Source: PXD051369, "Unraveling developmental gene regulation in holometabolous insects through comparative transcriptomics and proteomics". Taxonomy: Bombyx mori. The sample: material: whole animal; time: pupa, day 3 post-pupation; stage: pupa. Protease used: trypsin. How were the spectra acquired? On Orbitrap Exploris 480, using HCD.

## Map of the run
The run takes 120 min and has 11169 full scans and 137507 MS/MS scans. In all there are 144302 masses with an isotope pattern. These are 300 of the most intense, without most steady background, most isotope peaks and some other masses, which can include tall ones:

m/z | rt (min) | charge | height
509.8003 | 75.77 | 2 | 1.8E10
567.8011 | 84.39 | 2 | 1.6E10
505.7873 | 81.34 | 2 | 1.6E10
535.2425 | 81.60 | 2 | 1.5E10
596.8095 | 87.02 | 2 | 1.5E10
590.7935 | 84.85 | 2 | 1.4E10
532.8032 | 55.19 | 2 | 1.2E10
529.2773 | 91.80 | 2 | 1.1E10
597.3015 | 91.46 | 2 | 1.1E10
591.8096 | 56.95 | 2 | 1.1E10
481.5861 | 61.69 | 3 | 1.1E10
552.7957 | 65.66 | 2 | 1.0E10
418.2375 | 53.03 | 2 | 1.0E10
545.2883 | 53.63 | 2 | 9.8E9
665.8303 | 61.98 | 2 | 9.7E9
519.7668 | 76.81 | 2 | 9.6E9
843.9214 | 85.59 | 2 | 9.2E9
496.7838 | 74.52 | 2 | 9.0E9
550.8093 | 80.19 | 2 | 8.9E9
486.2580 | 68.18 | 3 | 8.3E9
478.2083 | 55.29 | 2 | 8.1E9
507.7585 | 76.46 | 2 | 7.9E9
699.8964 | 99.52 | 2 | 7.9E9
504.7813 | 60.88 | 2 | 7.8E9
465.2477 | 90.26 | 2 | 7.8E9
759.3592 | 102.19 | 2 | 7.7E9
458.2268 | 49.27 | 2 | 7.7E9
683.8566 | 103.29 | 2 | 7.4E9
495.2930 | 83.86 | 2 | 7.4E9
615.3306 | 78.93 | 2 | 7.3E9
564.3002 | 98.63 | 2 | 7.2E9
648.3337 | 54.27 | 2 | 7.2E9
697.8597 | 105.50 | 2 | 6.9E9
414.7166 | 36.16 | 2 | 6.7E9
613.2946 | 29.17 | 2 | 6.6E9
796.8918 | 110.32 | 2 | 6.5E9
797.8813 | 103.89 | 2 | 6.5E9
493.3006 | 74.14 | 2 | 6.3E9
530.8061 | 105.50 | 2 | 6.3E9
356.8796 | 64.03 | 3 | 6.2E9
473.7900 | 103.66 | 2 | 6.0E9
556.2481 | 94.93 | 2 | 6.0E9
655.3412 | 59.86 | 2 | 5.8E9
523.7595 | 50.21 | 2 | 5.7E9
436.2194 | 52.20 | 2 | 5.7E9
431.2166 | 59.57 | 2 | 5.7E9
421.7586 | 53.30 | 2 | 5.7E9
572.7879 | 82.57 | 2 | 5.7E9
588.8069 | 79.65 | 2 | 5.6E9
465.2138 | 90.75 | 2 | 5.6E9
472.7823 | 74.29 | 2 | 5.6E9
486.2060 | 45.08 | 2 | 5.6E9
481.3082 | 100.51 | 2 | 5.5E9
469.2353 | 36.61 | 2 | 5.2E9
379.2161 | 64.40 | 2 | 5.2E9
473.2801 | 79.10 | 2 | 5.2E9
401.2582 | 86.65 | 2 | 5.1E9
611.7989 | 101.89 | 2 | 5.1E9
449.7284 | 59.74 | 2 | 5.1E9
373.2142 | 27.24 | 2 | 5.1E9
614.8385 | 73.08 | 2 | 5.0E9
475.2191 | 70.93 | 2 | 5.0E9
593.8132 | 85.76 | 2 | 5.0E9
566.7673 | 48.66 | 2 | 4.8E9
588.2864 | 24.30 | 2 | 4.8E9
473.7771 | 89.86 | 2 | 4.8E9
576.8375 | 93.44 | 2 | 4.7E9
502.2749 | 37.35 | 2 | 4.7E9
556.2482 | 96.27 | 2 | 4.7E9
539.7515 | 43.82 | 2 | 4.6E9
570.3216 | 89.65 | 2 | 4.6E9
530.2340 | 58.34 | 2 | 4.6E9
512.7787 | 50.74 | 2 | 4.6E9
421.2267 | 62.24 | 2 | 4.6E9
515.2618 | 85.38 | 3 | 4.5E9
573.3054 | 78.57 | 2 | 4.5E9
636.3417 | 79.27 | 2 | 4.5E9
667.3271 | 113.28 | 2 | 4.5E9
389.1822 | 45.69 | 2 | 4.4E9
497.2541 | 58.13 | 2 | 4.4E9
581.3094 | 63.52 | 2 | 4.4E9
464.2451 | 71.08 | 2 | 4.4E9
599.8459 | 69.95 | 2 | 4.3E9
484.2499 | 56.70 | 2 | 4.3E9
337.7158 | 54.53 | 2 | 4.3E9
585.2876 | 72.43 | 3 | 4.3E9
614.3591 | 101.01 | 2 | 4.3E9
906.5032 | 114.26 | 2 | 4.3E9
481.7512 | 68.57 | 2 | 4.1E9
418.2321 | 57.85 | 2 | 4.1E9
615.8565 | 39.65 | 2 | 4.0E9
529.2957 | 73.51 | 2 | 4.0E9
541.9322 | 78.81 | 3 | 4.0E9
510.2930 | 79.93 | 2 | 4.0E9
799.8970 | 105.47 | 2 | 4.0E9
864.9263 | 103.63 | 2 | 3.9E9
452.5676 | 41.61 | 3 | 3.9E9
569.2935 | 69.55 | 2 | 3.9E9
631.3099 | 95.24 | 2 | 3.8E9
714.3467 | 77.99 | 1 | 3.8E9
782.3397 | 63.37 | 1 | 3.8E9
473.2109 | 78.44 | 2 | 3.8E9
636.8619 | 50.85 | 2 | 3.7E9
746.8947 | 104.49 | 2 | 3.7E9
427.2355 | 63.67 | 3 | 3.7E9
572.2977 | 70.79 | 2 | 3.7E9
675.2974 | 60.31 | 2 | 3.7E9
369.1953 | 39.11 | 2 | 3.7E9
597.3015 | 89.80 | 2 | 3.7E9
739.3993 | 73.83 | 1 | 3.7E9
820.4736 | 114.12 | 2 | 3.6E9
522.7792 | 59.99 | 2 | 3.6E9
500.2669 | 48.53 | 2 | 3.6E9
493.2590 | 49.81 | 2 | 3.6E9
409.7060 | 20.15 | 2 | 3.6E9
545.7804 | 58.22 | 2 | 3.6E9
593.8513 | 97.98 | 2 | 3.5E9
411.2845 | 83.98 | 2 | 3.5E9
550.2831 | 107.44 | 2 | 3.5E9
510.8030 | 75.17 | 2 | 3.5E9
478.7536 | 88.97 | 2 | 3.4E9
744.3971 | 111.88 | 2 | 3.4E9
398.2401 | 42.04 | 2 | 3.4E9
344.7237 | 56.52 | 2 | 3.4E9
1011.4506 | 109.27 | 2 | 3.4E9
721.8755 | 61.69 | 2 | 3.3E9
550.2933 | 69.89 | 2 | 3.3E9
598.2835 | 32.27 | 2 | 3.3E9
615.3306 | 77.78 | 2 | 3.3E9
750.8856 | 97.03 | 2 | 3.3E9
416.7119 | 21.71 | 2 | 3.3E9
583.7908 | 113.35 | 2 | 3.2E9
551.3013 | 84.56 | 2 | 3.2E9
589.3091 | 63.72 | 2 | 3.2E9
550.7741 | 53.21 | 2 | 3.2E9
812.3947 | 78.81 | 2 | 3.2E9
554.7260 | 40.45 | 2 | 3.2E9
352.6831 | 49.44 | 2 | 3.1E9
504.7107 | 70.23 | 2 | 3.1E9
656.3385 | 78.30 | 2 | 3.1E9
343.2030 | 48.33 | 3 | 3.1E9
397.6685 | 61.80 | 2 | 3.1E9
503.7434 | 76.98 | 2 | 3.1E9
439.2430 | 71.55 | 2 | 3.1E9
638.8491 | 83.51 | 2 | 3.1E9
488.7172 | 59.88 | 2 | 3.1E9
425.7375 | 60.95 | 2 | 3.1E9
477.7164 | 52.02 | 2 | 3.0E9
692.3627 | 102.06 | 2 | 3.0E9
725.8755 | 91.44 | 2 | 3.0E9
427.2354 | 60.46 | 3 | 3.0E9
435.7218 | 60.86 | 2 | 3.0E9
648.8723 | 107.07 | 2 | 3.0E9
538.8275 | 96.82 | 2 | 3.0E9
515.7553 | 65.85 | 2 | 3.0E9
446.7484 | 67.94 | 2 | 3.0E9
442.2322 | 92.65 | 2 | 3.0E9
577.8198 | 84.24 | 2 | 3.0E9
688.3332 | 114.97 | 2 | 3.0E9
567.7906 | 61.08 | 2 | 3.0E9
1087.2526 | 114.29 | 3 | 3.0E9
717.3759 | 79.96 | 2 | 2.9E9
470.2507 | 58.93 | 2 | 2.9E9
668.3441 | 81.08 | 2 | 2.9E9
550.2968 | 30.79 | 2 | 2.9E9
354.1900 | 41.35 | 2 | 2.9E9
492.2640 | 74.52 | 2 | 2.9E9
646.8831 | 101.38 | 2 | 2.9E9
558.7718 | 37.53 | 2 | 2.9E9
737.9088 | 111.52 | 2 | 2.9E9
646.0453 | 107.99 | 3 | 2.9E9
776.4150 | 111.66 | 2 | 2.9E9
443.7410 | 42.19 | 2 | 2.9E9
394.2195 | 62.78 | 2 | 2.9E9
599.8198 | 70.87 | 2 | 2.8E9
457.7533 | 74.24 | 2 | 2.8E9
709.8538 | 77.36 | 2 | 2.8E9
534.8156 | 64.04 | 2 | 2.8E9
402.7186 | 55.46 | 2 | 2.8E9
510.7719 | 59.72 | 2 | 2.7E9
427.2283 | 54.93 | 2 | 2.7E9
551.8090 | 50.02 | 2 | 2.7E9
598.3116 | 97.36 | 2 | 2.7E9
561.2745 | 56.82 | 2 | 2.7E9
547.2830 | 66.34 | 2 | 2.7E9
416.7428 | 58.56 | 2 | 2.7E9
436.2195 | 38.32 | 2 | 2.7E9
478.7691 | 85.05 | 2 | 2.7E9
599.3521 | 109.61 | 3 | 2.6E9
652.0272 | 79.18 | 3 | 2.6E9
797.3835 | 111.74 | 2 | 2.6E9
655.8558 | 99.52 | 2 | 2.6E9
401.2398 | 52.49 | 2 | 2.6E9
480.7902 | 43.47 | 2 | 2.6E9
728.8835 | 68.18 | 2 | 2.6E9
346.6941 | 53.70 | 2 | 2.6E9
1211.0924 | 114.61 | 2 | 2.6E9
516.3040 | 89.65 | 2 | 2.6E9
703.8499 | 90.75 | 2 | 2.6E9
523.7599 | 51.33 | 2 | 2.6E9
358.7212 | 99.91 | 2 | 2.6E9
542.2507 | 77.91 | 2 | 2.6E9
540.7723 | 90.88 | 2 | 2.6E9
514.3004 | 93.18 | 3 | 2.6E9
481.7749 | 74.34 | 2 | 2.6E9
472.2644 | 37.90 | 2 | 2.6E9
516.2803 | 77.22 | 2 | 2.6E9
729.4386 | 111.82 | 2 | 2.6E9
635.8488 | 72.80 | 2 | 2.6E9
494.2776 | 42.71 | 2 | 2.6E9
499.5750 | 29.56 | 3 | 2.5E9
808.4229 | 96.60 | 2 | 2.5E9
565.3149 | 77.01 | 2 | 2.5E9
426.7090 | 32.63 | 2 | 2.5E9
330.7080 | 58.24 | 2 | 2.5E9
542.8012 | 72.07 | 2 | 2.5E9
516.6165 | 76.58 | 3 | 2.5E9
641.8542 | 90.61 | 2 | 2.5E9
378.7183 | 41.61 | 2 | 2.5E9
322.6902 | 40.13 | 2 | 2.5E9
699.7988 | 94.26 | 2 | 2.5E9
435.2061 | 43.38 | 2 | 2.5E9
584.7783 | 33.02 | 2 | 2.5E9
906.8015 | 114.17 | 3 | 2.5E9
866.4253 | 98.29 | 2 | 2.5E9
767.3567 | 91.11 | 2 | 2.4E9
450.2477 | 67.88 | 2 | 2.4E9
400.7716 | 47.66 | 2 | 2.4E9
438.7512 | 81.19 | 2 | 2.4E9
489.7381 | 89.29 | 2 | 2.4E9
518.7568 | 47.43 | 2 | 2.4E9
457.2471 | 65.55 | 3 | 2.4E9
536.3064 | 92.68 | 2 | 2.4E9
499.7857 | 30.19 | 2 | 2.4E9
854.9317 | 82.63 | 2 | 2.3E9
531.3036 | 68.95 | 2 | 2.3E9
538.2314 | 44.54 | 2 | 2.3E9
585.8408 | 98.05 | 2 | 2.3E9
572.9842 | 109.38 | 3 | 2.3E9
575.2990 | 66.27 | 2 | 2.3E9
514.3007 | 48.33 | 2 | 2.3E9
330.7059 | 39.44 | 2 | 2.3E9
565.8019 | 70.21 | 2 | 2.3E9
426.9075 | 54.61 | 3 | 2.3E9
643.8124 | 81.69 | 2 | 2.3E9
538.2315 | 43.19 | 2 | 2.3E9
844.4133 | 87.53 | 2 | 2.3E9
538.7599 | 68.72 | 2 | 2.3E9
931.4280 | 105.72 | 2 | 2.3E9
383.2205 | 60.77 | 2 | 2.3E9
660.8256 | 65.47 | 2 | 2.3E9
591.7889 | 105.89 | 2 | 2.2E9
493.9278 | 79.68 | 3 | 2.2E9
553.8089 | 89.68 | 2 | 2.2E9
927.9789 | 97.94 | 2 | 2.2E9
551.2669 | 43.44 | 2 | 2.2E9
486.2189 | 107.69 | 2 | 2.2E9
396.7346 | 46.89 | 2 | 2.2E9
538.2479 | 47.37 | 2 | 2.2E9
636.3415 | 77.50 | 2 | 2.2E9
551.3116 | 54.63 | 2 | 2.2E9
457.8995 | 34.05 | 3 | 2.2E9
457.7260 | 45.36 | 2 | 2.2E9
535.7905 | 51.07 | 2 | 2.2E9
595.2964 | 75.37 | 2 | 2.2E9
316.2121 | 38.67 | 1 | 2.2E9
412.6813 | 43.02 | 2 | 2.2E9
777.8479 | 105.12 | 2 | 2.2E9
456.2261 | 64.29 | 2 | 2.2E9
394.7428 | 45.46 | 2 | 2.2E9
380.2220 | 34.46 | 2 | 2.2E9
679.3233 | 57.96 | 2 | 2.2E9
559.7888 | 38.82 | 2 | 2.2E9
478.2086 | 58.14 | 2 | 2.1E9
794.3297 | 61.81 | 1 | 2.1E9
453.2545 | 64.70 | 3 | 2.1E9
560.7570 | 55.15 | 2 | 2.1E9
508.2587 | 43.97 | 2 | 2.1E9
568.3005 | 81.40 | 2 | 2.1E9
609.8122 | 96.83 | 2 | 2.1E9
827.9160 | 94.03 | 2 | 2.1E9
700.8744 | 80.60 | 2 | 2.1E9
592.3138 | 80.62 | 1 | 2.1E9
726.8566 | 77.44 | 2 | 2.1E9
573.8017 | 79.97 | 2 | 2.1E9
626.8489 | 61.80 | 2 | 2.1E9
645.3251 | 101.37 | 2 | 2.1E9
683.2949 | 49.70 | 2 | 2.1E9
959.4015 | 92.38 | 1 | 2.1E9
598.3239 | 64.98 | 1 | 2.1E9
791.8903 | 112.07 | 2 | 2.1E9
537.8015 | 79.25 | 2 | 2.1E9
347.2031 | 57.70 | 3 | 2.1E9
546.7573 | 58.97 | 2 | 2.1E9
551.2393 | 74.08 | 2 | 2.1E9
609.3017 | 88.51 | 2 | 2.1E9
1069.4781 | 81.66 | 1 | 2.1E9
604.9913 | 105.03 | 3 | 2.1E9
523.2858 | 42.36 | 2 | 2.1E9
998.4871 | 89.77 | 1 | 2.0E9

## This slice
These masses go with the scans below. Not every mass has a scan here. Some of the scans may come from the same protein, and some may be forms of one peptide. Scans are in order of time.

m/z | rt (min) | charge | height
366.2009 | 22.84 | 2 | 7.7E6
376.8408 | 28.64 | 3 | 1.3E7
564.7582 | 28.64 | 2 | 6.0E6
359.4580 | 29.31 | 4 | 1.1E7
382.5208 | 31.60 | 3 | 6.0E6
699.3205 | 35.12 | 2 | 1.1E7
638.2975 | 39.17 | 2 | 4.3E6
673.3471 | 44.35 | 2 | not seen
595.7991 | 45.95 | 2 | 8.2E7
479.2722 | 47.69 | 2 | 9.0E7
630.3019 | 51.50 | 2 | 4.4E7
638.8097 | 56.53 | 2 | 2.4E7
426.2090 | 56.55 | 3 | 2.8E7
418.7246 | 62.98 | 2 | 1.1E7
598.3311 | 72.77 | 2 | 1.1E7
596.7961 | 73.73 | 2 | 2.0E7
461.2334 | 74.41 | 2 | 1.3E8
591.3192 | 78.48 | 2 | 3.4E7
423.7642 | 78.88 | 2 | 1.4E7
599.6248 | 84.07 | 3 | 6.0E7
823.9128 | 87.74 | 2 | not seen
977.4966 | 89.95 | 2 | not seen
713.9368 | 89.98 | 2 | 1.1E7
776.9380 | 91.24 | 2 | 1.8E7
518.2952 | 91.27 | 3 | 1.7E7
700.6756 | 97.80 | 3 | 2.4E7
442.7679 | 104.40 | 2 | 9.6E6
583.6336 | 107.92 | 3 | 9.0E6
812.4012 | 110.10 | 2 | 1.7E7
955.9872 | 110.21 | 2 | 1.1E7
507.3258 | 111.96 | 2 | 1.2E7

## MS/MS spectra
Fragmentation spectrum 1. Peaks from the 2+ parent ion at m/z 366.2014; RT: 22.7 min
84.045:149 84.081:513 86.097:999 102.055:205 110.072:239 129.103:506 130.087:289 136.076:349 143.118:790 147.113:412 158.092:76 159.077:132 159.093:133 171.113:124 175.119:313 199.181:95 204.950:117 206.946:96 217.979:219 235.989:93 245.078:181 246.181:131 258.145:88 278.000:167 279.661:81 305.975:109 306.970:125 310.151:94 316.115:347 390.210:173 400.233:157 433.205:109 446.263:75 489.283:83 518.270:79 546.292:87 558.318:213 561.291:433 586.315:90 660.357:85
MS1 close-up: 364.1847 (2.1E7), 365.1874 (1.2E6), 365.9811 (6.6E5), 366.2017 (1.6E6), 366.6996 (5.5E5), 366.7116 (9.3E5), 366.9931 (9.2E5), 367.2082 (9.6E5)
Candidate sequences:
#1 AVDEAVK: 99%
From: Hydroxysteroid dehydrogenase-like protein 2 (732974, A0A8R2GCJ9)
Ions assigned: [(84.05, "immonium E-H2O"), (84.08, "immonium K-NH3"), (102.06, "immonium E"), (129.10, "y1-H2O"), (130.09, "y1-NH3"), (143.12, "a2"), (147.11, "y1"), (171.11, "b2"), (246.18, "y2"), (258.15, "a3"), (316.12, "internal DEA"), (446.26, "y4"), (561.29, "y5"), (660.36, "y6")]

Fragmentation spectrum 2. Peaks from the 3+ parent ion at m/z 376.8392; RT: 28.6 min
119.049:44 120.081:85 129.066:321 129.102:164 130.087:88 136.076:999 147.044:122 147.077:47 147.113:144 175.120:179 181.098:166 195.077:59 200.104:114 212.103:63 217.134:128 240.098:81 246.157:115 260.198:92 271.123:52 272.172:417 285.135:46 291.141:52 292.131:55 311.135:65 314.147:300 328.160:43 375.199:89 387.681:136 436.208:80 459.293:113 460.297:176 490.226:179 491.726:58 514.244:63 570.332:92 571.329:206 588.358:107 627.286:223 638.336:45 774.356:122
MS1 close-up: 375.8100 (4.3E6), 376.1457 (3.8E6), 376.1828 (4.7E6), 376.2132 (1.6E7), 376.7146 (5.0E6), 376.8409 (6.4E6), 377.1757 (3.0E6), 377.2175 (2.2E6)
Candidate sequences:
#1 EQPFHDEAR: 90%
From: Nicotinic acetylcholine receptor subunit alpha 9 (achra9, A8CGN6)
Ions assigned: [(120.08, "immonium F"), (175.12, "y1"), (240.10, "b2-H2O"), (246.16, "y2"), (291.14, "y7(3+)"), (314.15, "y5(2+)"), (375.20, "y3"), (387.68, "y6(2+)"), (436.21, "y7(2+)"), (490.23, "y4"), (491.73, "y8-NH3(2+)"), (627.29, "y5"), (774.36, "y6")]

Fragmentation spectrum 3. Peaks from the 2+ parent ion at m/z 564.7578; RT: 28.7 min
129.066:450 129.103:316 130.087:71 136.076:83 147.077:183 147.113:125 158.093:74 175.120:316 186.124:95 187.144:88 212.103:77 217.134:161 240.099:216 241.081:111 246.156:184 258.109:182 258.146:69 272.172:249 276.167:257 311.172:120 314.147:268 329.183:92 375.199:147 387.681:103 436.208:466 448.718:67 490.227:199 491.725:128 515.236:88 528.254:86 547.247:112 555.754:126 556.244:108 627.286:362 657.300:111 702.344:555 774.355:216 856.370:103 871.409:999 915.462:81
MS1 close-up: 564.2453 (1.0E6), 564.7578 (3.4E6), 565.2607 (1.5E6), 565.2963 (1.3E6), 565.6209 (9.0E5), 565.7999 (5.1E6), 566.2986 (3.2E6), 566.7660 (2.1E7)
The same neutral mass as scan 2, in a different charge state and at about the same time. Shared peaks include that scan's y2, y3, y4, y5, y5(2+), y6, y6(2+) and y7(2+).
Candidate sequences:
#1 EQPFHDEAR: 99%
From: Nicotinic acetylcholine receptor subunit alpha 9 (achra9, A8CGN6)
Ions assigned: [(158.09, "y1-NH3"), (175.12, "y1"), (240.10, "b2-H2O"), (241.08, "b2-NH3"), (246.16, "y2"), (258.11, "b2"), (314.15, "y5(2+)"), (375.20, "y3"), (387.68, "y6(2+)"), (436.21, "y7(2+)"), (490.23, "y4"), (491.73, "y8-NH3(2+)"), (555.75, "p-H2O(2+)"), (556.24, "p-NH3(2+)"), (627.29, "y5"), (774.36, "y6"), (871.41, "y7")]

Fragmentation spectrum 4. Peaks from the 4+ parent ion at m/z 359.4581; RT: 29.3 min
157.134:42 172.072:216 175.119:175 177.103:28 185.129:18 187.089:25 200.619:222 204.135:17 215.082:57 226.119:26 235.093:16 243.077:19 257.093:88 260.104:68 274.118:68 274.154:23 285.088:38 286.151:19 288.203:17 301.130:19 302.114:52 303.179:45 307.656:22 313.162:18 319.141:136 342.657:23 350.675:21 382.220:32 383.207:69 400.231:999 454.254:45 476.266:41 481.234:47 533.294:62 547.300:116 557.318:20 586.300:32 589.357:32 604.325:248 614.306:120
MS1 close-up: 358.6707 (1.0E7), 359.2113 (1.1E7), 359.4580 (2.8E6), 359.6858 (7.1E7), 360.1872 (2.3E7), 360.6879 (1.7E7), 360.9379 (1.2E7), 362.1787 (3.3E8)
Candidate sequences:
#1 ALHPAAHHNVVLR: 90%
From: Maestro heat-like repeat-containing protein family member 1 (A0A8R2LUN3)
Ions assigned: [(157.13, "a2"), (175.12, "y1"), (185.13, "b2"), (288.20, "y2"), (383.21, "b11(3+)"), (557.32, "y10(2+)")]

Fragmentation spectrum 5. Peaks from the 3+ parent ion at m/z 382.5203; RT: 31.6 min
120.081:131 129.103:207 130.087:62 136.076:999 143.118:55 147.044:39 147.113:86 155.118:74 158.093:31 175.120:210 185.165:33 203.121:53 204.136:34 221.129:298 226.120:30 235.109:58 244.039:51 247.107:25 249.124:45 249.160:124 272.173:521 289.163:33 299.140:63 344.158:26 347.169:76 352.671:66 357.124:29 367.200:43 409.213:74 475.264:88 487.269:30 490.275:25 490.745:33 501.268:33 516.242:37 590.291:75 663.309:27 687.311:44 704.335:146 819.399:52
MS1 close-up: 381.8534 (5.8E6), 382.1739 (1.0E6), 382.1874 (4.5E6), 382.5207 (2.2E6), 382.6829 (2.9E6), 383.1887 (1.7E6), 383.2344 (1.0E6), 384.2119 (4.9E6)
Candidate sequences:
#1 VMTNMEHGVK: 35%
#2 anything else: 65%
From: Maestro heat-like repeat-containing protein family member 1 (A0A8R2LUN3), if the peptide is right
Ions assigned: [(129.10, "y1-H2O"), (130.09, "y1-NH3"), (147.11, "y1"), (203.12, "a2")]
Another precursor seems to contribute: YYLNDKGDR (3+, m/z 381.85): y1 175.12, y3 347.17, y4 475.26, y5 590.29, y6 704.34

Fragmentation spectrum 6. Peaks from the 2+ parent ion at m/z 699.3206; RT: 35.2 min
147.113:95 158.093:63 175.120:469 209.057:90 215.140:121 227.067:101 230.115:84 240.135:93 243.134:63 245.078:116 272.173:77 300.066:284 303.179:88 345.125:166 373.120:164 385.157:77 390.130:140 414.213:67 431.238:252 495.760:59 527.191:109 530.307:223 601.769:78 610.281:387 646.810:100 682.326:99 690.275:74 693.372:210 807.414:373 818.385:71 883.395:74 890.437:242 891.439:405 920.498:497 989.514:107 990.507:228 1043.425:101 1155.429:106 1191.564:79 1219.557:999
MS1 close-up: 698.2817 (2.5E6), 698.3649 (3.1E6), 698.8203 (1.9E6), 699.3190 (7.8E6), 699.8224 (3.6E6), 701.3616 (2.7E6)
Candidate sequences: not identified

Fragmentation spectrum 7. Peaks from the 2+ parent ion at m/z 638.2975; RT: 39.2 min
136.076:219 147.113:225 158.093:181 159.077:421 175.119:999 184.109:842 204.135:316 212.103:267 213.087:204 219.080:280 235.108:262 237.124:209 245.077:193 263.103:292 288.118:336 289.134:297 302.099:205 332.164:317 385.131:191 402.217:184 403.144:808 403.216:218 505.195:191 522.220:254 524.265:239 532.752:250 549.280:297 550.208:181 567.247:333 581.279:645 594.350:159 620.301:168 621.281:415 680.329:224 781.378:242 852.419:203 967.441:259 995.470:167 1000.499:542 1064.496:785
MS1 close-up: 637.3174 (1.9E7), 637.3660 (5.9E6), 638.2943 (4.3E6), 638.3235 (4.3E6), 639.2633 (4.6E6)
Candidate sequences:
#1 NPPDATLTM(+15.99)DGK: 99%
From: Hydroxysteroid dehydrogenase-like protein 2 (732974, A0A8R2GCJ9)
Ions assigned: [(147.11, "y1"), (184.11, "a2"), (204.14, "y2"), (212.10, "b2"), (288.12, "internal DAT"), (532.75, "y10(2+)"), (549.28, "y11-CH4SO(2+)"), (567.25, "y5"), (581.28, "y11(2+)"), (680.33, "y6"), (781.38, "y7"), (852.42, "y8"), (967.44, "y9"), (1000.50, "y10-CH4SO"), (1064.50, "y10")]

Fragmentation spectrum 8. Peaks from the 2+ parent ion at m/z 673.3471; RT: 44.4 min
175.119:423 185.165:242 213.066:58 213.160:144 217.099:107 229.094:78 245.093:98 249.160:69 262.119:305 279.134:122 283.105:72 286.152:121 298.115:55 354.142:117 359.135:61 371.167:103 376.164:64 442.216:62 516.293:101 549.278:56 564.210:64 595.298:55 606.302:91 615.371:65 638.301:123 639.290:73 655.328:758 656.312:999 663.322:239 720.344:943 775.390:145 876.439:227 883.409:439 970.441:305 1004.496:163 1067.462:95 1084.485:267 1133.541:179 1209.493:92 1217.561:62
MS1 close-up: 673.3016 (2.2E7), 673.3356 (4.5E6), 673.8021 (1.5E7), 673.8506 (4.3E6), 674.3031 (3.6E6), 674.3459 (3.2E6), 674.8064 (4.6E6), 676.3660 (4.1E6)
Candidate sequences:
#1 VLEQTC(+57.02)VNQVR: 99%
From: Maestro heat-like repeat-containing protein family member 1 (A0A8R2LUN3)
Ions assigned: [(175.12, "y1"), (185.17, "a2"), (213.16, "b2"), (516.29, "y4"), (775.39, "y6"), (876.44, "y7"), (1004.50, "y8"), (1133.54, "y9")]

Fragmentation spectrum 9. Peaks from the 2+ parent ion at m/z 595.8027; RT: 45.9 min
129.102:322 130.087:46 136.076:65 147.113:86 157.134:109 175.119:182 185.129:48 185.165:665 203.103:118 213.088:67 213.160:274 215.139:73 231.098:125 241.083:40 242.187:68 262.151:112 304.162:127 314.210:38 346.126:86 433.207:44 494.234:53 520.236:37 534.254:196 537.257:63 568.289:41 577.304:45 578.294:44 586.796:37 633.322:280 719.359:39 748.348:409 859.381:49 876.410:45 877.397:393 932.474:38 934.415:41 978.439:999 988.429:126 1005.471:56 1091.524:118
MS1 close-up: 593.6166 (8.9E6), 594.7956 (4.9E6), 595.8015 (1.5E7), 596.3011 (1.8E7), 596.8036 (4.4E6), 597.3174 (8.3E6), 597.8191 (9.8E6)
Candidate sequences:
#1 VLTEDVTEER: 90%
From: Nicotinic acetylcholine receptor subunit alpha 9 (achra9, A8CGN6)
Ions assigned: [(175.12, "y1"), (185.17, "a2"), (203.10, "internal TE-CO"), (213.09, "internal TE-H2O"), (213.16, "b2"), (215.14, "internal LT"), (231.10, "internal TE"), (304.16, "y2"), (314.21, "b3"), (346.13, "internal TED"), (433.21, "y3"), (534.25, "y4"), (537.26, "y9-H2O(2+)"), (586.80, "p-H2O(2+)"), (633.32, "y5"), (748.35, "y6"), (859.38, "y7-H2O"), (877.40, "y7"), (978.44, "y8"), (1091.52, "y9")]

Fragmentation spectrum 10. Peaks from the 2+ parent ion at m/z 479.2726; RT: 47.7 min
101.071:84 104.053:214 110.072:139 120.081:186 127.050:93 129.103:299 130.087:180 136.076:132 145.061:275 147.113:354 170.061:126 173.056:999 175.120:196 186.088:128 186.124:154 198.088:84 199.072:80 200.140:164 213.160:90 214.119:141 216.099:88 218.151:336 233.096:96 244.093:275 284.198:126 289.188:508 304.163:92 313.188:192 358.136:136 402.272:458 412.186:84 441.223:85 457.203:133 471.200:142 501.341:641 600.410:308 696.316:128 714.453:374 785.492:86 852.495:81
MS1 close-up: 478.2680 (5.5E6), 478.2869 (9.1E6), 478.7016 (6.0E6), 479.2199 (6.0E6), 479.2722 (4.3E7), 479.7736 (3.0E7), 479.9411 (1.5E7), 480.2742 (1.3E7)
Candidate sequences:
#1 DGANVVIAAK: 99%
From: Hydroxysteroid dehydrogenase-like protein 2 (732974, A0A8R2GCJ9)
Ions assigned: [(129.10, "y1-H2O"), (130.09, "y1-NH3"), (145.06, "a2"), (147.11, "y1"), (173.06, "b2"), (186.09, "internal AN"), (186.12, "internal NV-CO"), (200.14, "y2-H2O"), (213.16, "internal VI"), (214.12, "internal NV"), (216.10, "a3"), (218.15, "y2"), (244.09, "b3"), (284.20, "internal VIA"), (289.19, "y3"), (313.19, "internal NVV"), (358.14, "b4"), (402.27, "y4"), (457.20, "b5"), (501.34, "y5"), (600.41, "y6"), (714.45, "y7"), (785.49, "y8")]

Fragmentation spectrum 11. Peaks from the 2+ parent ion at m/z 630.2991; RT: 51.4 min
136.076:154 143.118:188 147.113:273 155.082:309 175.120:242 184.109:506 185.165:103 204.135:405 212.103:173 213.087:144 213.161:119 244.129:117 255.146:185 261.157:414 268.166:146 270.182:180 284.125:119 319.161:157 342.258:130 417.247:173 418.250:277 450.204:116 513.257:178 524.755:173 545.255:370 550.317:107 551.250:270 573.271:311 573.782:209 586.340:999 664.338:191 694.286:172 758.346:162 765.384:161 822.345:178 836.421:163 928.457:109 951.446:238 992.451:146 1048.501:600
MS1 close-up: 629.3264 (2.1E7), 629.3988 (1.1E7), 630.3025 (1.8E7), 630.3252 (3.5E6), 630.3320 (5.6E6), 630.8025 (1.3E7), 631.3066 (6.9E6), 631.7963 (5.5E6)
Compared with scan 7, the neutral mass is about 16.00 Da lighter. Shared peaks include that scan's b2, y1 and y2. Shifted by that mass: that scan's y5 to 551.25, y6 to 664.34, y7 to 765.38, y8 to 836.42, y9 to 951.45.
Candidate sequences:
#1 NPPDATLTMDGK: 99%
From: Hydroxysteroid dehydrogenase-like protein 2 (732974, A0A8R2GCJ9)
Ions assigned: [(147.11, "y1"), (184.11, "a2"), (204.14, "y2"), (212.10, "b2"), (284.13, "internal PDA"), (319.16, "y3"), (450.20, "y4"), (524.76, "y10(2+)"), (551.25, "y5"), (664.34, "y6"), (765.38, "y7"), (836.42, "y8"), (951.45, "y9"), (1048.50, "y10")]

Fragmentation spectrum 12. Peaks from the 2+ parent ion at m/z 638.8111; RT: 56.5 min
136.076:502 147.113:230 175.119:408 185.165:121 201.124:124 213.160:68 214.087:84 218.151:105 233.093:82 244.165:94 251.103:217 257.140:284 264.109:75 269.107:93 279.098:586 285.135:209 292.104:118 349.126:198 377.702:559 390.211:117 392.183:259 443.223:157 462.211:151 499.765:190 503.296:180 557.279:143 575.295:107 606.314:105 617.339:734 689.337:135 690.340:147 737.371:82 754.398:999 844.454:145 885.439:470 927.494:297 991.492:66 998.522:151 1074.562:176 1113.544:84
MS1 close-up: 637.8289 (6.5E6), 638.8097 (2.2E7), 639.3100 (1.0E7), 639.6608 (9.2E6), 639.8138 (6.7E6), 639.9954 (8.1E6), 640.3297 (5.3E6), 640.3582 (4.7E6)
Candidate sequences:
#1 YDLMHNINTR: 99%
From: Hydroxysteroid dehydrogenase-like protein 2 (732974, A0A8R2GCJ9)
Ions assigned: [(136.08, "immonium Y"), (175.12, "y1"), (251.10, "a2"), (269.11, "internal MH"), (279.10, "b2"), (377.70, "y6(2+)"), (390.21, "y3"), (392.18, "b3"), (443.22, "y7(2+)"), (499.77, "y8(2+)"), (503.30, "y4"), (557.28, "y9(2+)"), (617.34, "y5"), (737.37, "y6-NH3"), (754.40, "y6"), (885.44, "y7"), (998.52, "y8"), (1113.54, "y9")]

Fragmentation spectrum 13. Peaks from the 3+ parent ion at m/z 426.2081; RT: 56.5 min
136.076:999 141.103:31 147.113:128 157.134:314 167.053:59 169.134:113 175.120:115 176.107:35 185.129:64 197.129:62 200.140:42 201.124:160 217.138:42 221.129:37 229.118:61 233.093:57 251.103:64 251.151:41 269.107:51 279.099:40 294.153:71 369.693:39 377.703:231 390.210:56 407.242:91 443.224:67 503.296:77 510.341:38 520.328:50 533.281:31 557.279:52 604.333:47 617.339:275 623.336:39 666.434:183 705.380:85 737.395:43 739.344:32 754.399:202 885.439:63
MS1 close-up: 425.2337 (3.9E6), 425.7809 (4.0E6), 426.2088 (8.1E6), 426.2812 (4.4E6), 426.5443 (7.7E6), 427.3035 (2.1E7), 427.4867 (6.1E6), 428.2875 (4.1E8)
The same neutral mass as scan 12, in a different charge state and at about the same time. Shared peaks include that scan's y3, y4, y5, y6, y6(2+), y7, y7(2+) and y9(2+).
Candidate sequences:
#1 YDLMHNINTR: 99%
From: Hydroxysteroid dehydrogenase-like protein 2 (732974, A0A8R2GCJ9)
Ions assigned: [(136.08, "immonium Y"), (175.12, "y1"), (201.12, "internal DL-CO"), (229.12, "internal DL"), (251.10, "a2"), (269.11, "internal MH"), (279.10, "b2"), (377.70, "y6(2+)"), (390.21, "y3"), (443.22, "y7(2+)"), (503.30, "y4"), (557.28, "y9(2+)"), (617.34, "y5"), (754.40, "y6"), (885.44, "y7")]

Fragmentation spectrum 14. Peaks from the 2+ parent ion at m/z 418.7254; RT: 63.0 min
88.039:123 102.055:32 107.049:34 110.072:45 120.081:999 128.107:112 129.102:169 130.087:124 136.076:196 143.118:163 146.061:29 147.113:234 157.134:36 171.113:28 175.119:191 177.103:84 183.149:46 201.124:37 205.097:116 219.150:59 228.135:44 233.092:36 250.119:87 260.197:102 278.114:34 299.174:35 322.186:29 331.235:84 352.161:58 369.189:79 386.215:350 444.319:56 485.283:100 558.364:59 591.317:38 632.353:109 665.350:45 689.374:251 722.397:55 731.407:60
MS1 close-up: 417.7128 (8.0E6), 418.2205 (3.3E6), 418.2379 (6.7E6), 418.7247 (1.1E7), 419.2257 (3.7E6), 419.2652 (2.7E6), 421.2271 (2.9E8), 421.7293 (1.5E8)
Candidate sequences:
#1 FGFVPNR: 90%
From: Maestro heat-like repeat-containing protein family member 1 (A0A8R2LUN3)
Ions assigned: [(120.08, "immonium F"), (175.12, "y1"), (177.10, "a2"), (205.10, "b2"), (369.19, "y3-NH3"), (386.22, "y3"), (485.28, "y4"), (632.35, "y5"), (689.37, "y6")]

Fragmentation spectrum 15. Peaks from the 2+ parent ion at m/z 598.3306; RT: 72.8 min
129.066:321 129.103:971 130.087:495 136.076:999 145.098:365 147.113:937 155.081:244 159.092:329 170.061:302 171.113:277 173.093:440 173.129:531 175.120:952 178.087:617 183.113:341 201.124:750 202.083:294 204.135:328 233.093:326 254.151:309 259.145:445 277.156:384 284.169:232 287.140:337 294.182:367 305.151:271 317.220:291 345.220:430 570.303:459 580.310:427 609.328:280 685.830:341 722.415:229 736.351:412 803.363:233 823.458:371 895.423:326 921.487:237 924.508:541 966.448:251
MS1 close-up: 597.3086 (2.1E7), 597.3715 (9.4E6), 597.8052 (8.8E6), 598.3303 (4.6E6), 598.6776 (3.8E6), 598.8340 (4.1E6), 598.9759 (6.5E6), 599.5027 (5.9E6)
Candidate sequences:
#1 ATVTTLYEIGK: 99%
From: Maestro heat-like repeat-containing protein family member 1 (A0A8R2LUN3)
Ions assigned: [(129.10, "y1-H2O"), (130.09, "y1-NH3"), (136.08, "immonium Y"), (145.10, "a2"), (147.11, "y1"), (155.08, "b2-H2O"), (173.09, "b2"), (204.14, "y2"), (254.15, "b3-H2O"), (317.22, "y3"), (609.33, "y5"), (722.42, "y6"), (823.46, "y7"), (924.51, "y8")]

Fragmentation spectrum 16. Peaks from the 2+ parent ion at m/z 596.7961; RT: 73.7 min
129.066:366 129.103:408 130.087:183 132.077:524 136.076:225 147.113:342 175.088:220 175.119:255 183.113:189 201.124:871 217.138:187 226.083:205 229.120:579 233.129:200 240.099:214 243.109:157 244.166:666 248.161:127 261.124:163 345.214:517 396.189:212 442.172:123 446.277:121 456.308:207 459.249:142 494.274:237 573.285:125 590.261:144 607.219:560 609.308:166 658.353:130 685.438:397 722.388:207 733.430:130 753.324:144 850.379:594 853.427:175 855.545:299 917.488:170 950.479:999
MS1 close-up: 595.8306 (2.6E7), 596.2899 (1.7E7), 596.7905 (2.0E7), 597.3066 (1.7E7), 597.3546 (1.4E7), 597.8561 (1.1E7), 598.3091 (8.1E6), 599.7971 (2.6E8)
Candidate sequences:
#1 DLLPYAC(+57.02)DPK as its M+1 isotope: 90%
From: Hydroxysteroid dehydrogenase-like protein 2 (732974, A0A8R2GCJ9)
Ions assigned: [(129.10, "y1-H2O"), (130.09, "y1-NH3"), (136.08, "immonium Y"), (147.11, "y1"), (201.12, "a2"), (229.12, "b2"), (244.17, "y2"), (590.26, "y5"), (607.22, "internal PYAC(+57.02)D"), (753.32, "y6"), (850.38, "y7")]
Another precursor seems to contribute: NQPMIDAFTR (2+, m/z 596.79): y1 175.12, b2 243.11, y4 494.27, y6 722.39, y7 853.43, y8 950.48

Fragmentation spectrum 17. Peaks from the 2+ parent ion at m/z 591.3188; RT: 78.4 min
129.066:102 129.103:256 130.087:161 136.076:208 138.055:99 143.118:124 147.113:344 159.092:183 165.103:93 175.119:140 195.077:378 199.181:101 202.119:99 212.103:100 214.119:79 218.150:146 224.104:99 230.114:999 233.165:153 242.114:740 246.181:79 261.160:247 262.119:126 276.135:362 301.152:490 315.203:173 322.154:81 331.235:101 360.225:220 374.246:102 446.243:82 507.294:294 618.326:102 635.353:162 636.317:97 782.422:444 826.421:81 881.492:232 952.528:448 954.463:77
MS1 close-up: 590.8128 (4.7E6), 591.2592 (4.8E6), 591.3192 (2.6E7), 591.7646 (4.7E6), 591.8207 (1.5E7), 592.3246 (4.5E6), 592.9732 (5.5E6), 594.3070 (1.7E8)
Candidate sequences:
#1 TQAVFQFNVK: 99%
From: Hydroxysteroid dehydrogenase-like protein 2 (732974, A0A8R2GCJ9)
Ions assigned: [(129.10, "y1-H2O"), (130.09, "y1-NH3"), (147.11, "y1"), (202.12, "a2"), (212.10, "b2-H2O"), (214.12, "internal NV"), (230.11, "b2"), (246.18, "y2"), (262.12, "internal FN"), (276.14, "internal FQ"), (301.15, "b3"), (360.23, "y3"), (446.24, "internal QAVF"), (507.29, "y4"), (618.33, "y5-NH3"), (635.35, "y5"), (782.42, "y6"), (881.49, "y7"), (952.53, "y8")]

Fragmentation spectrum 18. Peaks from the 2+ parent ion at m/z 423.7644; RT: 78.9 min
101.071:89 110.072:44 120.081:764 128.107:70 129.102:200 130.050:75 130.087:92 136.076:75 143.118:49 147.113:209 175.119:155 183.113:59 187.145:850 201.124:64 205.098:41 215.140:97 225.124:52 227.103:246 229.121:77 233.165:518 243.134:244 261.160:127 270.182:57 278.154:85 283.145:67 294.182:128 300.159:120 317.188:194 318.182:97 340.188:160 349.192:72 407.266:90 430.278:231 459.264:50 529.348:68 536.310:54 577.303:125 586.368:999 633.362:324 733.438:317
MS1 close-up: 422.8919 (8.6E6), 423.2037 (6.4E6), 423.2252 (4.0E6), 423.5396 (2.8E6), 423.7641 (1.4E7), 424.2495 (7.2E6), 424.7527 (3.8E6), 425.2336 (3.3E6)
Candidate sequences:
#1 LFGVLAAR: 99%
From: Maestro heat-like repeat-containing protein family member 1 (A0A8R2LUN3)
Ions assigned: [(120.08, "immonium F"), (175.12, "y1"), (205.10, "internal FG"), (233.17, "a2"), (261.16, "b2"), (270.18, "internal GVL"), (318.18, "b3"), (430.28, "y4"), (529.35, "y5"), (586.37, "y6"), (733.44, "y7")]

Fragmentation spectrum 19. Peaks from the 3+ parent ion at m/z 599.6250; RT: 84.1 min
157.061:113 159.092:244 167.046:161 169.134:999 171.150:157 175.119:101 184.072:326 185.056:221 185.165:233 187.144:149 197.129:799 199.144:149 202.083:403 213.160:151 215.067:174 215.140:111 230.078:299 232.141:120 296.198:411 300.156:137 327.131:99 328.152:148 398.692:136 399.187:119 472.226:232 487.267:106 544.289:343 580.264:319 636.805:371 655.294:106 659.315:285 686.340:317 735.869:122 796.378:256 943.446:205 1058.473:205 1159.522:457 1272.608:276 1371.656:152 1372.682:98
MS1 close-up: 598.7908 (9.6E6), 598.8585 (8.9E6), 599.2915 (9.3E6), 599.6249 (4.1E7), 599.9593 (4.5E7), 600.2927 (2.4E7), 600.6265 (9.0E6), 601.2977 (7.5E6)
Candidate sequences:
#1 NDPVVLTDFHDGPGWK: 99%
From: Nicotinic acetylcholine receptor subunit alpha 9 (achra9, A8CGN6)
Ions assigned: [(159.09, "immonium W"), (169.13, "internal PV-CO"), (171.15, "internal VV-CO"), (185.17, "internal VL-CO"), (187.14, "internal LT-CO"), (197.13, "internal PV"), (199.14, "internal VV"), (202.08, "a2"), (213.16, "internal VL"), (215.14, "internal LT"), (230.08, "b2"), (296.20, "internal PVV"), (327.13, "b3"), (398.69, "y7(2+)"), (472.23, "y8(2+)"), (487.27, "y4"), (544.29, "y5"), (580.26, "y10(2+)"), (636.81, "y11(2+)"), (659.32, "y6"), (686.34, "y12(2+)"), (735.87, "y13(2+)"), (796.38, "y7"), (943.45, "y8"), (1058.47, "y9"), (1159.52, "y10"), (1272.61, "y11")]

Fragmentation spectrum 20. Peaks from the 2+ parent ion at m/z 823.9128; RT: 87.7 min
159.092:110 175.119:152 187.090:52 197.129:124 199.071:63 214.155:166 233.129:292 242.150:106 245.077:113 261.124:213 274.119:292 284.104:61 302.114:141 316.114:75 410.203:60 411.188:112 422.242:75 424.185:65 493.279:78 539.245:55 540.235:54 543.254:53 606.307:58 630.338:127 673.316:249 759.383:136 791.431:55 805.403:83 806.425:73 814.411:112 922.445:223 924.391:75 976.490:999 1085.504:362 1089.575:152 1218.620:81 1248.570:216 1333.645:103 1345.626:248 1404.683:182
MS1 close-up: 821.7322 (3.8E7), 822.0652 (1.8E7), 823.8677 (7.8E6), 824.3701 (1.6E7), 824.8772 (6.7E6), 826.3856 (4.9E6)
Candidate sequences:
#1 QLADELPSSVASC(+57.02)LR as its M+1 isotope: 99%
From: Maestro heat-like repeat-containing protein family member 1 (A0A8R2LUN3)
Ions assigned: [(175.12, "y1"), (214.16, "a2"), (242.15, "b2"), (245.08, "internal DE"), (316.11, "internal ADE"), (410.20, "b4-H2O"), (411.19, "b4-NH3"), (539.25, "b5-H2O"), (540.24, "b5-NH3"), (606.31, "y5"), (759.38, "y14(2+)"), (814.41, "p-H2O(2+)"), (976.49, "y9"), (1089.58, "y10"), (1218.62, "y11"), (1333.65, "y12"), (1404.68, "y13")]

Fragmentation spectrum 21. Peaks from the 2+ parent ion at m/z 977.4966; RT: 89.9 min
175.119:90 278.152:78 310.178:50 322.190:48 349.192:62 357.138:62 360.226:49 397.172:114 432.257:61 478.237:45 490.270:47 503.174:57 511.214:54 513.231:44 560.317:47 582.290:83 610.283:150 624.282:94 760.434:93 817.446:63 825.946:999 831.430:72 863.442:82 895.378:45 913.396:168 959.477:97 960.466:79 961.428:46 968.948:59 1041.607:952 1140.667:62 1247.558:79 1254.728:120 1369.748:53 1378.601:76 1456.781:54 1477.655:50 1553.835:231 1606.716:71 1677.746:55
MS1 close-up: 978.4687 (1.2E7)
Candidate sequences:
#1 SDTPPSDNVPLASIQGLSR: 99%
From: Maestro heat-like repeat-containing protein family member 1 (A0A8R2LUN3)
Ions assigned: [(175.12, "y1"), (397.17, "internal PPSD"), (432.26, "y4"), (511.21, "internal PPSDN"), (513.23, "internal PSDNV"), (560.32, "y5"), (610.28, "internal PPSDNV"), (760.43, "y7"), (825.95, "y16(2+)"), (895.38, "b9-H2O"), (913.40, "b9"), (1041.61, "y10"), (1140.67, "y11"), (1254.73, "y12"), (1369.75, "y13"), (1456.78, "y14"), (1553.84, "y15")]

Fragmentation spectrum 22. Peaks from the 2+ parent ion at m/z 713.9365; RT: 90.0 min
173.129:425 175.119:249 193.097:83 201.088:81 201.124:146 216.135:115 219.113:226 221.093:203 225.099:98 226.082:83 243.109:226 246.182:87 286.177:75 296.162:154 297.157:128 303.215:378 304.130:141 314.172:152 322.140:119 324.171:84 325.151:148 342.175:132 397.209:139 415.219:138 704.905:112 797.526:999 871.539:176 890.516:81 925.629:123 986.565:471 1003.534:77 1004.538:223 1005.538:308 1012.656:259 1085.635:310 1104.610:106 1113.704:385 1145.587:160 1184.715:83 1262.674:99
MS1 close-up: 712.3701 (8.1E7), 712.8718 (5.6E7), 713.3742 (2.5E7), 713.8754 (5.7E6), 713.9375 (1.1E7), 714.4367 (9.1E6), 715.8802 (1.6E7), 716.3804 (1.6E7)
Candidate sequences:
#1 (+42.01)-ASITSKPVLVTLR: 99%
From: Protein FMC1 homolog (A0A8R2R317)
Ions assigned: [(175.12, "y1"), (201.09, "b2"), (286.18, "a3"), (296.16, "b3-H2O"), (314.17, "b3"), (397.21, "b4-H2O"), (415.22, "b4"), (797.53, "y7"), (925.63, "y8"), (1012.66, "y9"), (1113.70, "y10")]

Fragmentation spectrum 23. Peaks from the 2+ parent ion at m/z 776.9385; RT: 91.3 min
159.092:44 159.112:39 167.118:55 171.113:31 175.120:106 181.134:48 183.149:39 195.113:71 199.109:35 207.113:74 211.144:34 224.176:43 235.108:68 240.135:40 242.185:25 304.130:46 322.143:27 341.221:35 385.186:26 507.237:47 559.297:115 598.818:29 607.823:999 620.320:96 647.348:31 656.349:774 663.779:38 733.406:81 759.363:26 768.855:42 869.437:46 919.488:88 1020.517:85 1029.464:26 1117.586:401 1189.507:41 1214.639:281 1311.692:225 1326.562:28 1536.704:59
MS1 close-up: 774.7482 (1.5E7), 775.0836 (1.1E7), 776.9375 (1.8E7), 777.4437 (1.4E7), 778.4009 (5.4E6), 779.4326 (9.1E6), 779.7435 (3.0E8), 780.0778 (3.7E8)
Candidate sequences:
#1 KLPPPTWIISMNR: 99%
From: Nicotinic acetylcholine receptor subunit alpha 9 (achra9, A8CGN6)
Ions assigned: [(159.09, "immonium W"), (167.12, "internal PP-CO"), (171.11, "internal PT-CO"), (175.12, "y1"), (183.15, "internal LP-CO"), (195.11, "internal PP"), (199.11, "internal PT"), (211.14, "internal LP"), (224.18, "b2-H2O"), (242.19, "b2"), (385.19, "internal PTW"), (507.24, "y4"), (559.30, "y9(2+)"), (598.82, "y10-H2O(2+)"), (607.82, "y10(2+)"), (620.32, "y5"), (647.35, "y11-H2O(2+)"), (656.35, "y11(2+)"), (733.41, "y6"), (919.49, "y7"), (1117.59, "y9"), (1214.64, "y10"), (1311.69, "y11")]
Another precursor seems to contribute: YASVGSILPIHC(+57.02)C(+57.02)PPEELER (3+, m/z 776.38): b2 235.11, b3 322.14, y7 869.44, y8 1029.46, y9 1189.51, y10 1326.56, y12 1536.70

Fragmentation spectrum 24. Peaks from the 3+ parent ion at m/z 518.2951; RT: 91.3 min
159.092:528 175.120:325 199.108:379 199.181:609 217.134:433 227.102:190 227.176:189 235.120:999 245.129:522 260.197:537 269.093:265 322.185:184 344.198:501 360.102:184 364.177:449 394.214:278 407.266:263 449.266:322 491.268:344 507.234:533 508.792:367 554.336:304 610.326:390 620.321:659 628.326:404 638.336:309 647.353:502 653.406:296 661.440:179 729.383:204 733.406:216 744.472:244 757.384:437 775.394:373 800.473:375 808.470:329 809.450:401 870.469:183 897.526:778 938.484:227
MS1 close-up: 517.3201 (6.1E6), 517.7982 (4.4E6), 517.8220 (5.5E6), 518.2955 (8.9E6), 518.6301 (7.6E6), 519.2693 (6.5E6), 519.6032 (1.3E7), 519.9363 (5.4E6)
The same neutral mass as scan 23, in a different charge state and at about the same time. Shared peaks include scan 23's y1, y4, y5 and y6.
Candidate sequences:
#1 KLPPPTWIISMNR: 90%
From: Nicotinic acetylcholine receptor subunit alpha 9 (achra9, A8CGN6)
Ions assigned: [(159.09, "immonium W"), (175.12, "y1"), (507.23, "y4"), (620.32, "y5"), (647.35, "y11-H2O(2+)"), (733.41, "y6")]

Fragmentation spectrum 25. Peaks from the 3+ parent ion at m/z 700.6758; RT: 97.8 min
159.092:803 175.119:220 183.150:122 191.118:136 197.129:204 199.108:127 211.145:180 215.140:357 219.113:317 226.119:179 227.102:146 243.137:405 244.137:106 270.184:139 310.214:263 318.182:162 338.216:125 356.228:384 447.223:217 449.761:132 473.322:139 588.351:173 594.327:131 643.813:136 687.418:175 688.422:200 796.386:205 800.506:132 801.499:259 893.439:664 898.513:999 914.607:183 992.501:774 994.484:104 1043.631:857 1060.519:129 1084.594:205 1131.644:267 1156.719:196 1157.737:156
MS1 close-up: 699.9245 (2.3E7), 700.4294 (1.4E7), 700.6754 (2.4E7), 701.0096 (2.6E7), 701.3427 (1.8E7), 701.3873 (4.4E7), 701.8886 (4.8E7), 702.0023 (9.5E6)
Candidate sequences:
#1 WKDEFLTWTPSDYGNIK: 90%
From: Nicotinic acetylcholine receptor subunit alpha 9 (achra9, A8CGN6)
Ions assigned: [(159.09, "immonium W"), (356.23, "y3-H2O"), (447.22, "y8(2+)"), (594.33, "y5"), (643.81, "b10-H2O(2+)"), (796.39, "y7"), (893.44, "y8"), (994.48, "y9")]

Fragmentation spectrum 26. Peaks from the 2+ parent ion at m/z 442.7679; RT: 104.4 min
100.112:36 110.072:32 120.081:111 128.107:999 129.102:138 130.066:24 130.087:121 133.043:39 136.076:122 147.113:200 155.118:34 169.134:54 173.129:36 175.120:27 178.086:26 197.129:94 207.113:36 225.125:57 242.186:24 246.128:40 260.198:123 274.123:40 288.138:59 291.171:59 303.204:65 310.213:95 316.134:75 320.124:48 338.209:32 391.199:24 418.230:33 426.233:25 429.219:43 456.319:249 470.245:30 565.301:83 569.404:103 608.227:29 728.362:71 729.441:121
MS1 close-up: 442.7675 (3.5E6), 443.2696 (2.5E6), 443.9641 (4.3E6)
Candidate sequences:
#1 (+42.01)-IC(+57.02)LPVLK: 90%
From: Hydroxysteroid dehydrogenase-like protein 2 (732974, A0A8R2GCJ9)
Ions assigned: [(128.11, "a1"), (129.10, "y1-H2O"), (130.09, "y1-NH3"), (133.04, "immonium C(cam)"), (147.11, "y1"), (169.13, "internal PV-CO"), (197.13, "internal PV"), (242.19, "y2-H2O"), (246.13, "internal C(+57.02)L-CO"), (260.20, "y2"), (274.12, "internal C(+57.02)L"), (288.14, "a2"), (310.21, "internal LPV"), (316.13, "b2"), (429.22, "b3"), (456.32, "y4"), (470.25, "internal C(+57.02)LPV"), (569.40, "y5"), (729.44, "y6")]

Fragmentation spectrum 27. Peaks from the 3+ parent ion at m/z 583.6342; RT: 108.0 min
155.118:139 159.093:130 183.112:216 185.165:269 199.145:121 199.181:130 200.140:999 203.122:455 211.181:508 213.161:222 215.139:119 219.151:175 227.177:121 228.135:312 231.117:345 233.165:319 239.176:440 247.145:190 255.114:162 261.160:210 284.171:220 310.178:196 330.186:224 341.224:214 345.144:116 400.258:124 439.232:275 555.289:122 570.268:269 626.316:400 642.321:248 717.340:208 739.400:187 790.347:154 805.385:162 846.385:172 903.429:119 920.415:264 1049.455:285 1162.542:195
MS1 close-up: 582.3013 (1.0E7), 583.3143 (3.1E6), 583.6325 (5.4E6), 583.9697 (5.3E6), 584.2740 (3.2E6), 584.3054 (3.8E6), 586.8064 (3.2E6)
Candidate sequences:
#1 NLLVFLEDYSGDVHK: 99%
From: Maestro heat-like repeat-containing protein family member 1 (A0A8R2LUN3)
Ions assigned: [(200.14, "a2"), (228.14, "b2"), (284.17, "y2"), (555.29, "y5"), (642.32, "y6"), (805.39, "y7"), (920.42, "y8"), (1049.46, "y9"), (1162.54, "y10")]

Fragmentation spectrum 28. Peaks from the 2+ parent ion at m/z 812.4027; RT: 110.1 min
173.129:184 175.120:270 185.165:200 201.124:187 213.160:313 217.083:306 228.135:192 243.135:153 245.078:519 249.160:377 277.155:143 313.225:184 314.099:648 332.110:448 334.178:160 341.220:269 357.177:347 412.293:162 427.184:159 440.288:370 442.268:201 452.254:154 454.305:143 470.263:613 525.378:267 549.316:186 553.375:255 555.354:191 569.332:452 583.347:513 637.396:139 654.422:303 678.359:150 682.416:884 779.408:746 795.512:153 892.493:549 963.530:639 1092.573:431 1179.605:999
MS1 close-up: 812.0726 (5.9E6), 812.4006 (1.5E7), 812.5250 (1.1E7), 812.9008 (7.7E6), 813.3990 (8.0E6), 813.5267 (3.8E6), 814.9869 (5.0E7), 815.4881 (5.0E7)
Candidate sequences:
#1 DESLSEAITENFLR: 90%
From: Maestro heat-like repeat-containing protein family member 1 (A0A8R2LUN3)
Ions assigned: [(173.13, "internal SL-CO"), (175.12, "y1"), (201.12, "internal SL"), (217.08, "a2"), (245.08, "b2"), (314.10, "b3-H2O"), (332.11, "b3"), (427.18, "b4-H2O"), (549.32, "y4"), (678.36, "y5"), (779.41, "y6"), (892.49, "y7"), (963.53, "y8"), (1092.57, "y9"), (1179.61, "y10")]

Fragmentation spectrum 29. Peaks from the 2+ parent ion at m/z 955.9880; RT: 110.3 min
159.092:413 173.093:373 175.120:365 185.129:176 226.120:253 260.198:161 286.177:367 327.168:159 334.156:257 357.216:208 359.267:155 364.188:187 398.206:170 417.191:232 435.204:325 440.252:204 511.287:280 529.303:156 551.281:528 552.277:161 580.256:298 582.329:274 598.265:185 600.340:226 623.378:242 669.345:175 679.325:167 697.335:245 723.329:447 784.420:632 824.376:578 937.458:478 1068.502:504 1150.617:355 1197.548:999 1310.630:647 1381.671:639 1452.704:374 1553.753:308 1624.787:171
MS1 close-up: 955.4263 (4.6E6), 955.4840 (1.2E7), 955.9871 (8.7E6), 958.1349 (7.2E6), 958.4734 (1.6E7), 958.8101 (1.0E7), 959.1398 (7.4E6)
Candidate sequences:
#1 TAIATAAIEMLTGDTSTSR as its M+1 isotope: 99%
From: Hydroxysteroid dehydrogenase-like protein 2 (732974, A0A8R2GCJ9)
Ions assigned: [(173.09, "b2"), (175.12, "y1"), (185.13, "internal AI"), (286.18, "b3"), (357.22, "b4"), (440.25, "b5-H2O"), (511.29, "b6-H2O"), (529.30, "b6"), (551.28, "y5"), (582.33, "b7-H2O"), (600.34, "b7"), (723.33, "y7"), (824.38, "y8"), (937.46, "y9"), (1068.50, "y10"), (1197.55, "y11"), (1310.63, "y12"), (1381.67, "y13"), (1452.70, "y14"), (1553.75, "y15"), (1624.79, "y16")]

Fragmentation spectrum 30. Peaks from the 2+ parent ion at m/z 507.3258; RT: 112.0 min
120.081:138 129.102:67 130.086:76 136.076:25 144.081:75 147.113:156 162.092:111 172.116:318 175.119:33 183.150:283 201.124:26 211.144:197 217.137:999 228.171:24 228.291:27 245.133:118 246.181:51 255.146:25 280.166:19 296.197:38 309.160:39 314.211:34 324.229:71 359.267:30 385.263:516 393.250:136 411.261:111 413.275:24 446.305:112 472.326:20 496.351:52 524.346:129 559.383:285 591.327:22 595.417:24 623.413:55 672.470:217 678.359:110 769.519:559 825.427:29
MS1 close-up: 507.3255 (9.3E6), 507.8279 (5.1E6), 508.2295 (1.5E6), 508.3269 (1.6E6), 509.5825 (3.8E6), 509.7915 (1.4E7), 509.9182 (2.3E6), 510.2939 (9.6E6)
Candidate sequences:
#1 MLPLLSLVK: 99%
From: Maestro heat-like repeat-containing protein family member 1 (A0A8R2LUN3)
Ions assigned: [(129.10, "y1-H2O"), (130.09, "y1-NH3"), (147.11, "y1"), (183.15, "internal LP-CO"), (201.12, "internal LS"), (211.14, "internal LP"), (217.14, "a2"), (228.17, "y2-H2O"), (245.13, "b2"), (246.18, "y2"), (296.20, "internal LLS-H2O"), (314.21, "internal LLS"), (324.23, "internal LPL"), (359.27, "y3"), (385.26, "y7(2+)"), (411.26, "internal PLLS"), (413.28, "internal LSLV"), (524.35, "internal PLLSL"), (559.38, "y5"), (623.41, "internal PLLSLV"), (672.47, "y6"), (769.52, "y7")]

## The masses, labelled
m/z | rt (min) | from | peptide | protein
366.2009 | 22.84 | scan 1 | AVDEAVK | Hydroxysteroid dehydrogenase-like protein 2 (A0A8R2GCJ9)
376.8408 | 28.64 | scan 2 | EQPFHDEAR | achra9
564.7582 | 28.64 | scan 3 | EQPFHDEAR | achra9
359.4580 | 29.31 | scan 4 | ALHPAAHHNVVLR | Maestro heat-like repeat-containing protein family member 1 (A0A8R2LUN3)
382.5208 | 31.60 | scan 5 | VMTNMEHGVK (only a guess) | Maestro heat-like repeat-containing protein family member 1 (A0A8R2LUN3), if the peptide is right
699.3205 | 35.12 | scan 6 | unlabelled | -
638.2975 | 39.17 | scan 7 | NPPDATLTM(+15.99)DGK | Hydroxysteroid dehydrogenase-like protein 2 (A0A8R2GCJ9)
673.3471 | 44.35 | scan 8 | VLEQTC(+57.02)VNQVR | Maestro heat-like repeat-containing protein family member 1 (A0A8R2LUN3)
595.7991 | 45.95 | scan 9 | VLTEDVTEER | achra9
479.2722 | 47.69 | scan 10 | DGANVVIAAK | Hydroxysteroid dehydrogenase-like protein 2 (A0A8R2GCJ9)
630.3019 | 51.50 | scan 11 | NPPDATLTMDGK | Hydroxysteroid dehydrogenase-like protein 2 (A0A8R2GCJ9)
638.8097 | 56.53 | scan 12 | YDLMHNINTR | Hydroxysteroid dehydrogenase-like protein 2 (A0A8R2GCJ9)
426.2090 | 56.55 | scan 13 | YDLMHNINTR | Hydroxysteroid dehydrogenase-like protein 2 (A0A8R2GCJ9)
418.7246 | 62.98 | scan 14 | FGFVPNR | Maestro heat-like repeat-containing protein family member 1 (A0A8R2LUN3)
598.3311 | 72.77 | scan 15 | ATVTTLYEIGK | Maestro heat-like repeat-containing protein family member 1 (A0A8R2LUN3)
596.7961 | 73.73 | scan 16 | DLLPYAC(+57.02)DPK as its M+1 isotope | Hydroxysteroid dehydrogenase-like protein 2 (A0A8R2GCJ9)
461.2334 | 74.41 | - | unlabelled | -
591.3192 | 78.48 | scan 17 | TQAVFQFNVK | Hydroxysteroid dehydrogenase-like protein 2 (A0A8R2GCJ9)
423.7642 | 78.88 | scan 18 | LFGVLAAR | Maestro heat-like repeat-containing protein family member 1 (A0A8R2LUN3)
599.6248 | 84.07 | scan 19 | NDPVVLTDFHDGPGWK | achra9
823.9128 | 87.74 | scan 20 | QLADELPSSVASC(+57.02)LR as its M+1 isotope | Maestro heat-like repeat-containing protein family member 1 (A0A8R2LUN3)
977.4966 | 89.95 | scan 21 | SDTPPSDNVPLASIQGLSR | Maestro heat-like repeat-containing protein family member 1 (A0A8R2LUN3)
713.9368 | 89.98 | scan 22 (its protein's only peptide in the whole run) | (+42.01)-ASITSKPVLVTLR | Protein FMC1 homolog (A0A8R2R317) (rests on one peptide)
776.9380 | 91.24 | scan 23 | KLPPPTWIISMNR | achra9
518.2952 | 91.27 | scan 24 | KLPPPTWIISMNR | achra9
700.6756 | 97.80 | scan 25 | WKDEFLTWTPSDYGNIK | achra9
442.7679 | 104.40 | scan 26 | (+42.01)-IC(+57.02)LPVLK | Hydroxysteroid dehydrogenase-like protein 2 (A0A8R2GCJ9)
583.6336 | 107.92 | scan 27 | NLLVFLEDYSGDVHK | Maestro heat-like repeat-containing protein family member 1 (A0A8R2LUN3)
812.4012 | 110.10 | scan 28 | DESLSEAITENFLR | Maestro heat-like repeat-containing protein family member 1 (A0A8R2LUN3)
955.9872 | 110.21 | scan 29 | TAIATAAIEMLTGDTSTSR as its M+1 isotope | Hydroxysteroid dehydrogenase-like protein 2 (A0A8R2GCJ9)
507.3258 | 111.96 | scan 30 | MLPLLSLVK | Maestro heat-like repeat-containing protein family member 1 (A0A8R2LUN3)

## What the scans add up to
- Scans 1, 7, 10, 11, 12, 13, 16, 17, 26 and 29: 8 peptides of Hydroxysteroid dehydrogenase-like protein 2 (732974, A0A8R2GCJ9). These scans cover residues 35-44, 86-92, 120-129, 137-143, 202-220, 258-267, 336-345 and 370-381 of its 425 residues.
- Scans 2, 3, 9, 19, 23, 24 and 25: 5 peptides of Nicotinic acetylcholine receptor subunit alpha 9 (achra9, A8CGN6). These scans cover residues 27-35, 88-104, 194-209, 334-346 and 371-380 of its 418 residues.
- Scans 4, 8, 14, 15, 18, 20, 21, 27, 28 and 30: 10 peptides of Maestro heat-like repeat-containing protein family member 1 (A0A8R2LUN3). These scans cover residues 71-81, 172-180, 554-568, 777-800, 1148-1161, 1242-1248, 1410-1428, 1469-1476 and 1550-1564 of its 1651 residues. Scan 5 may belong here too.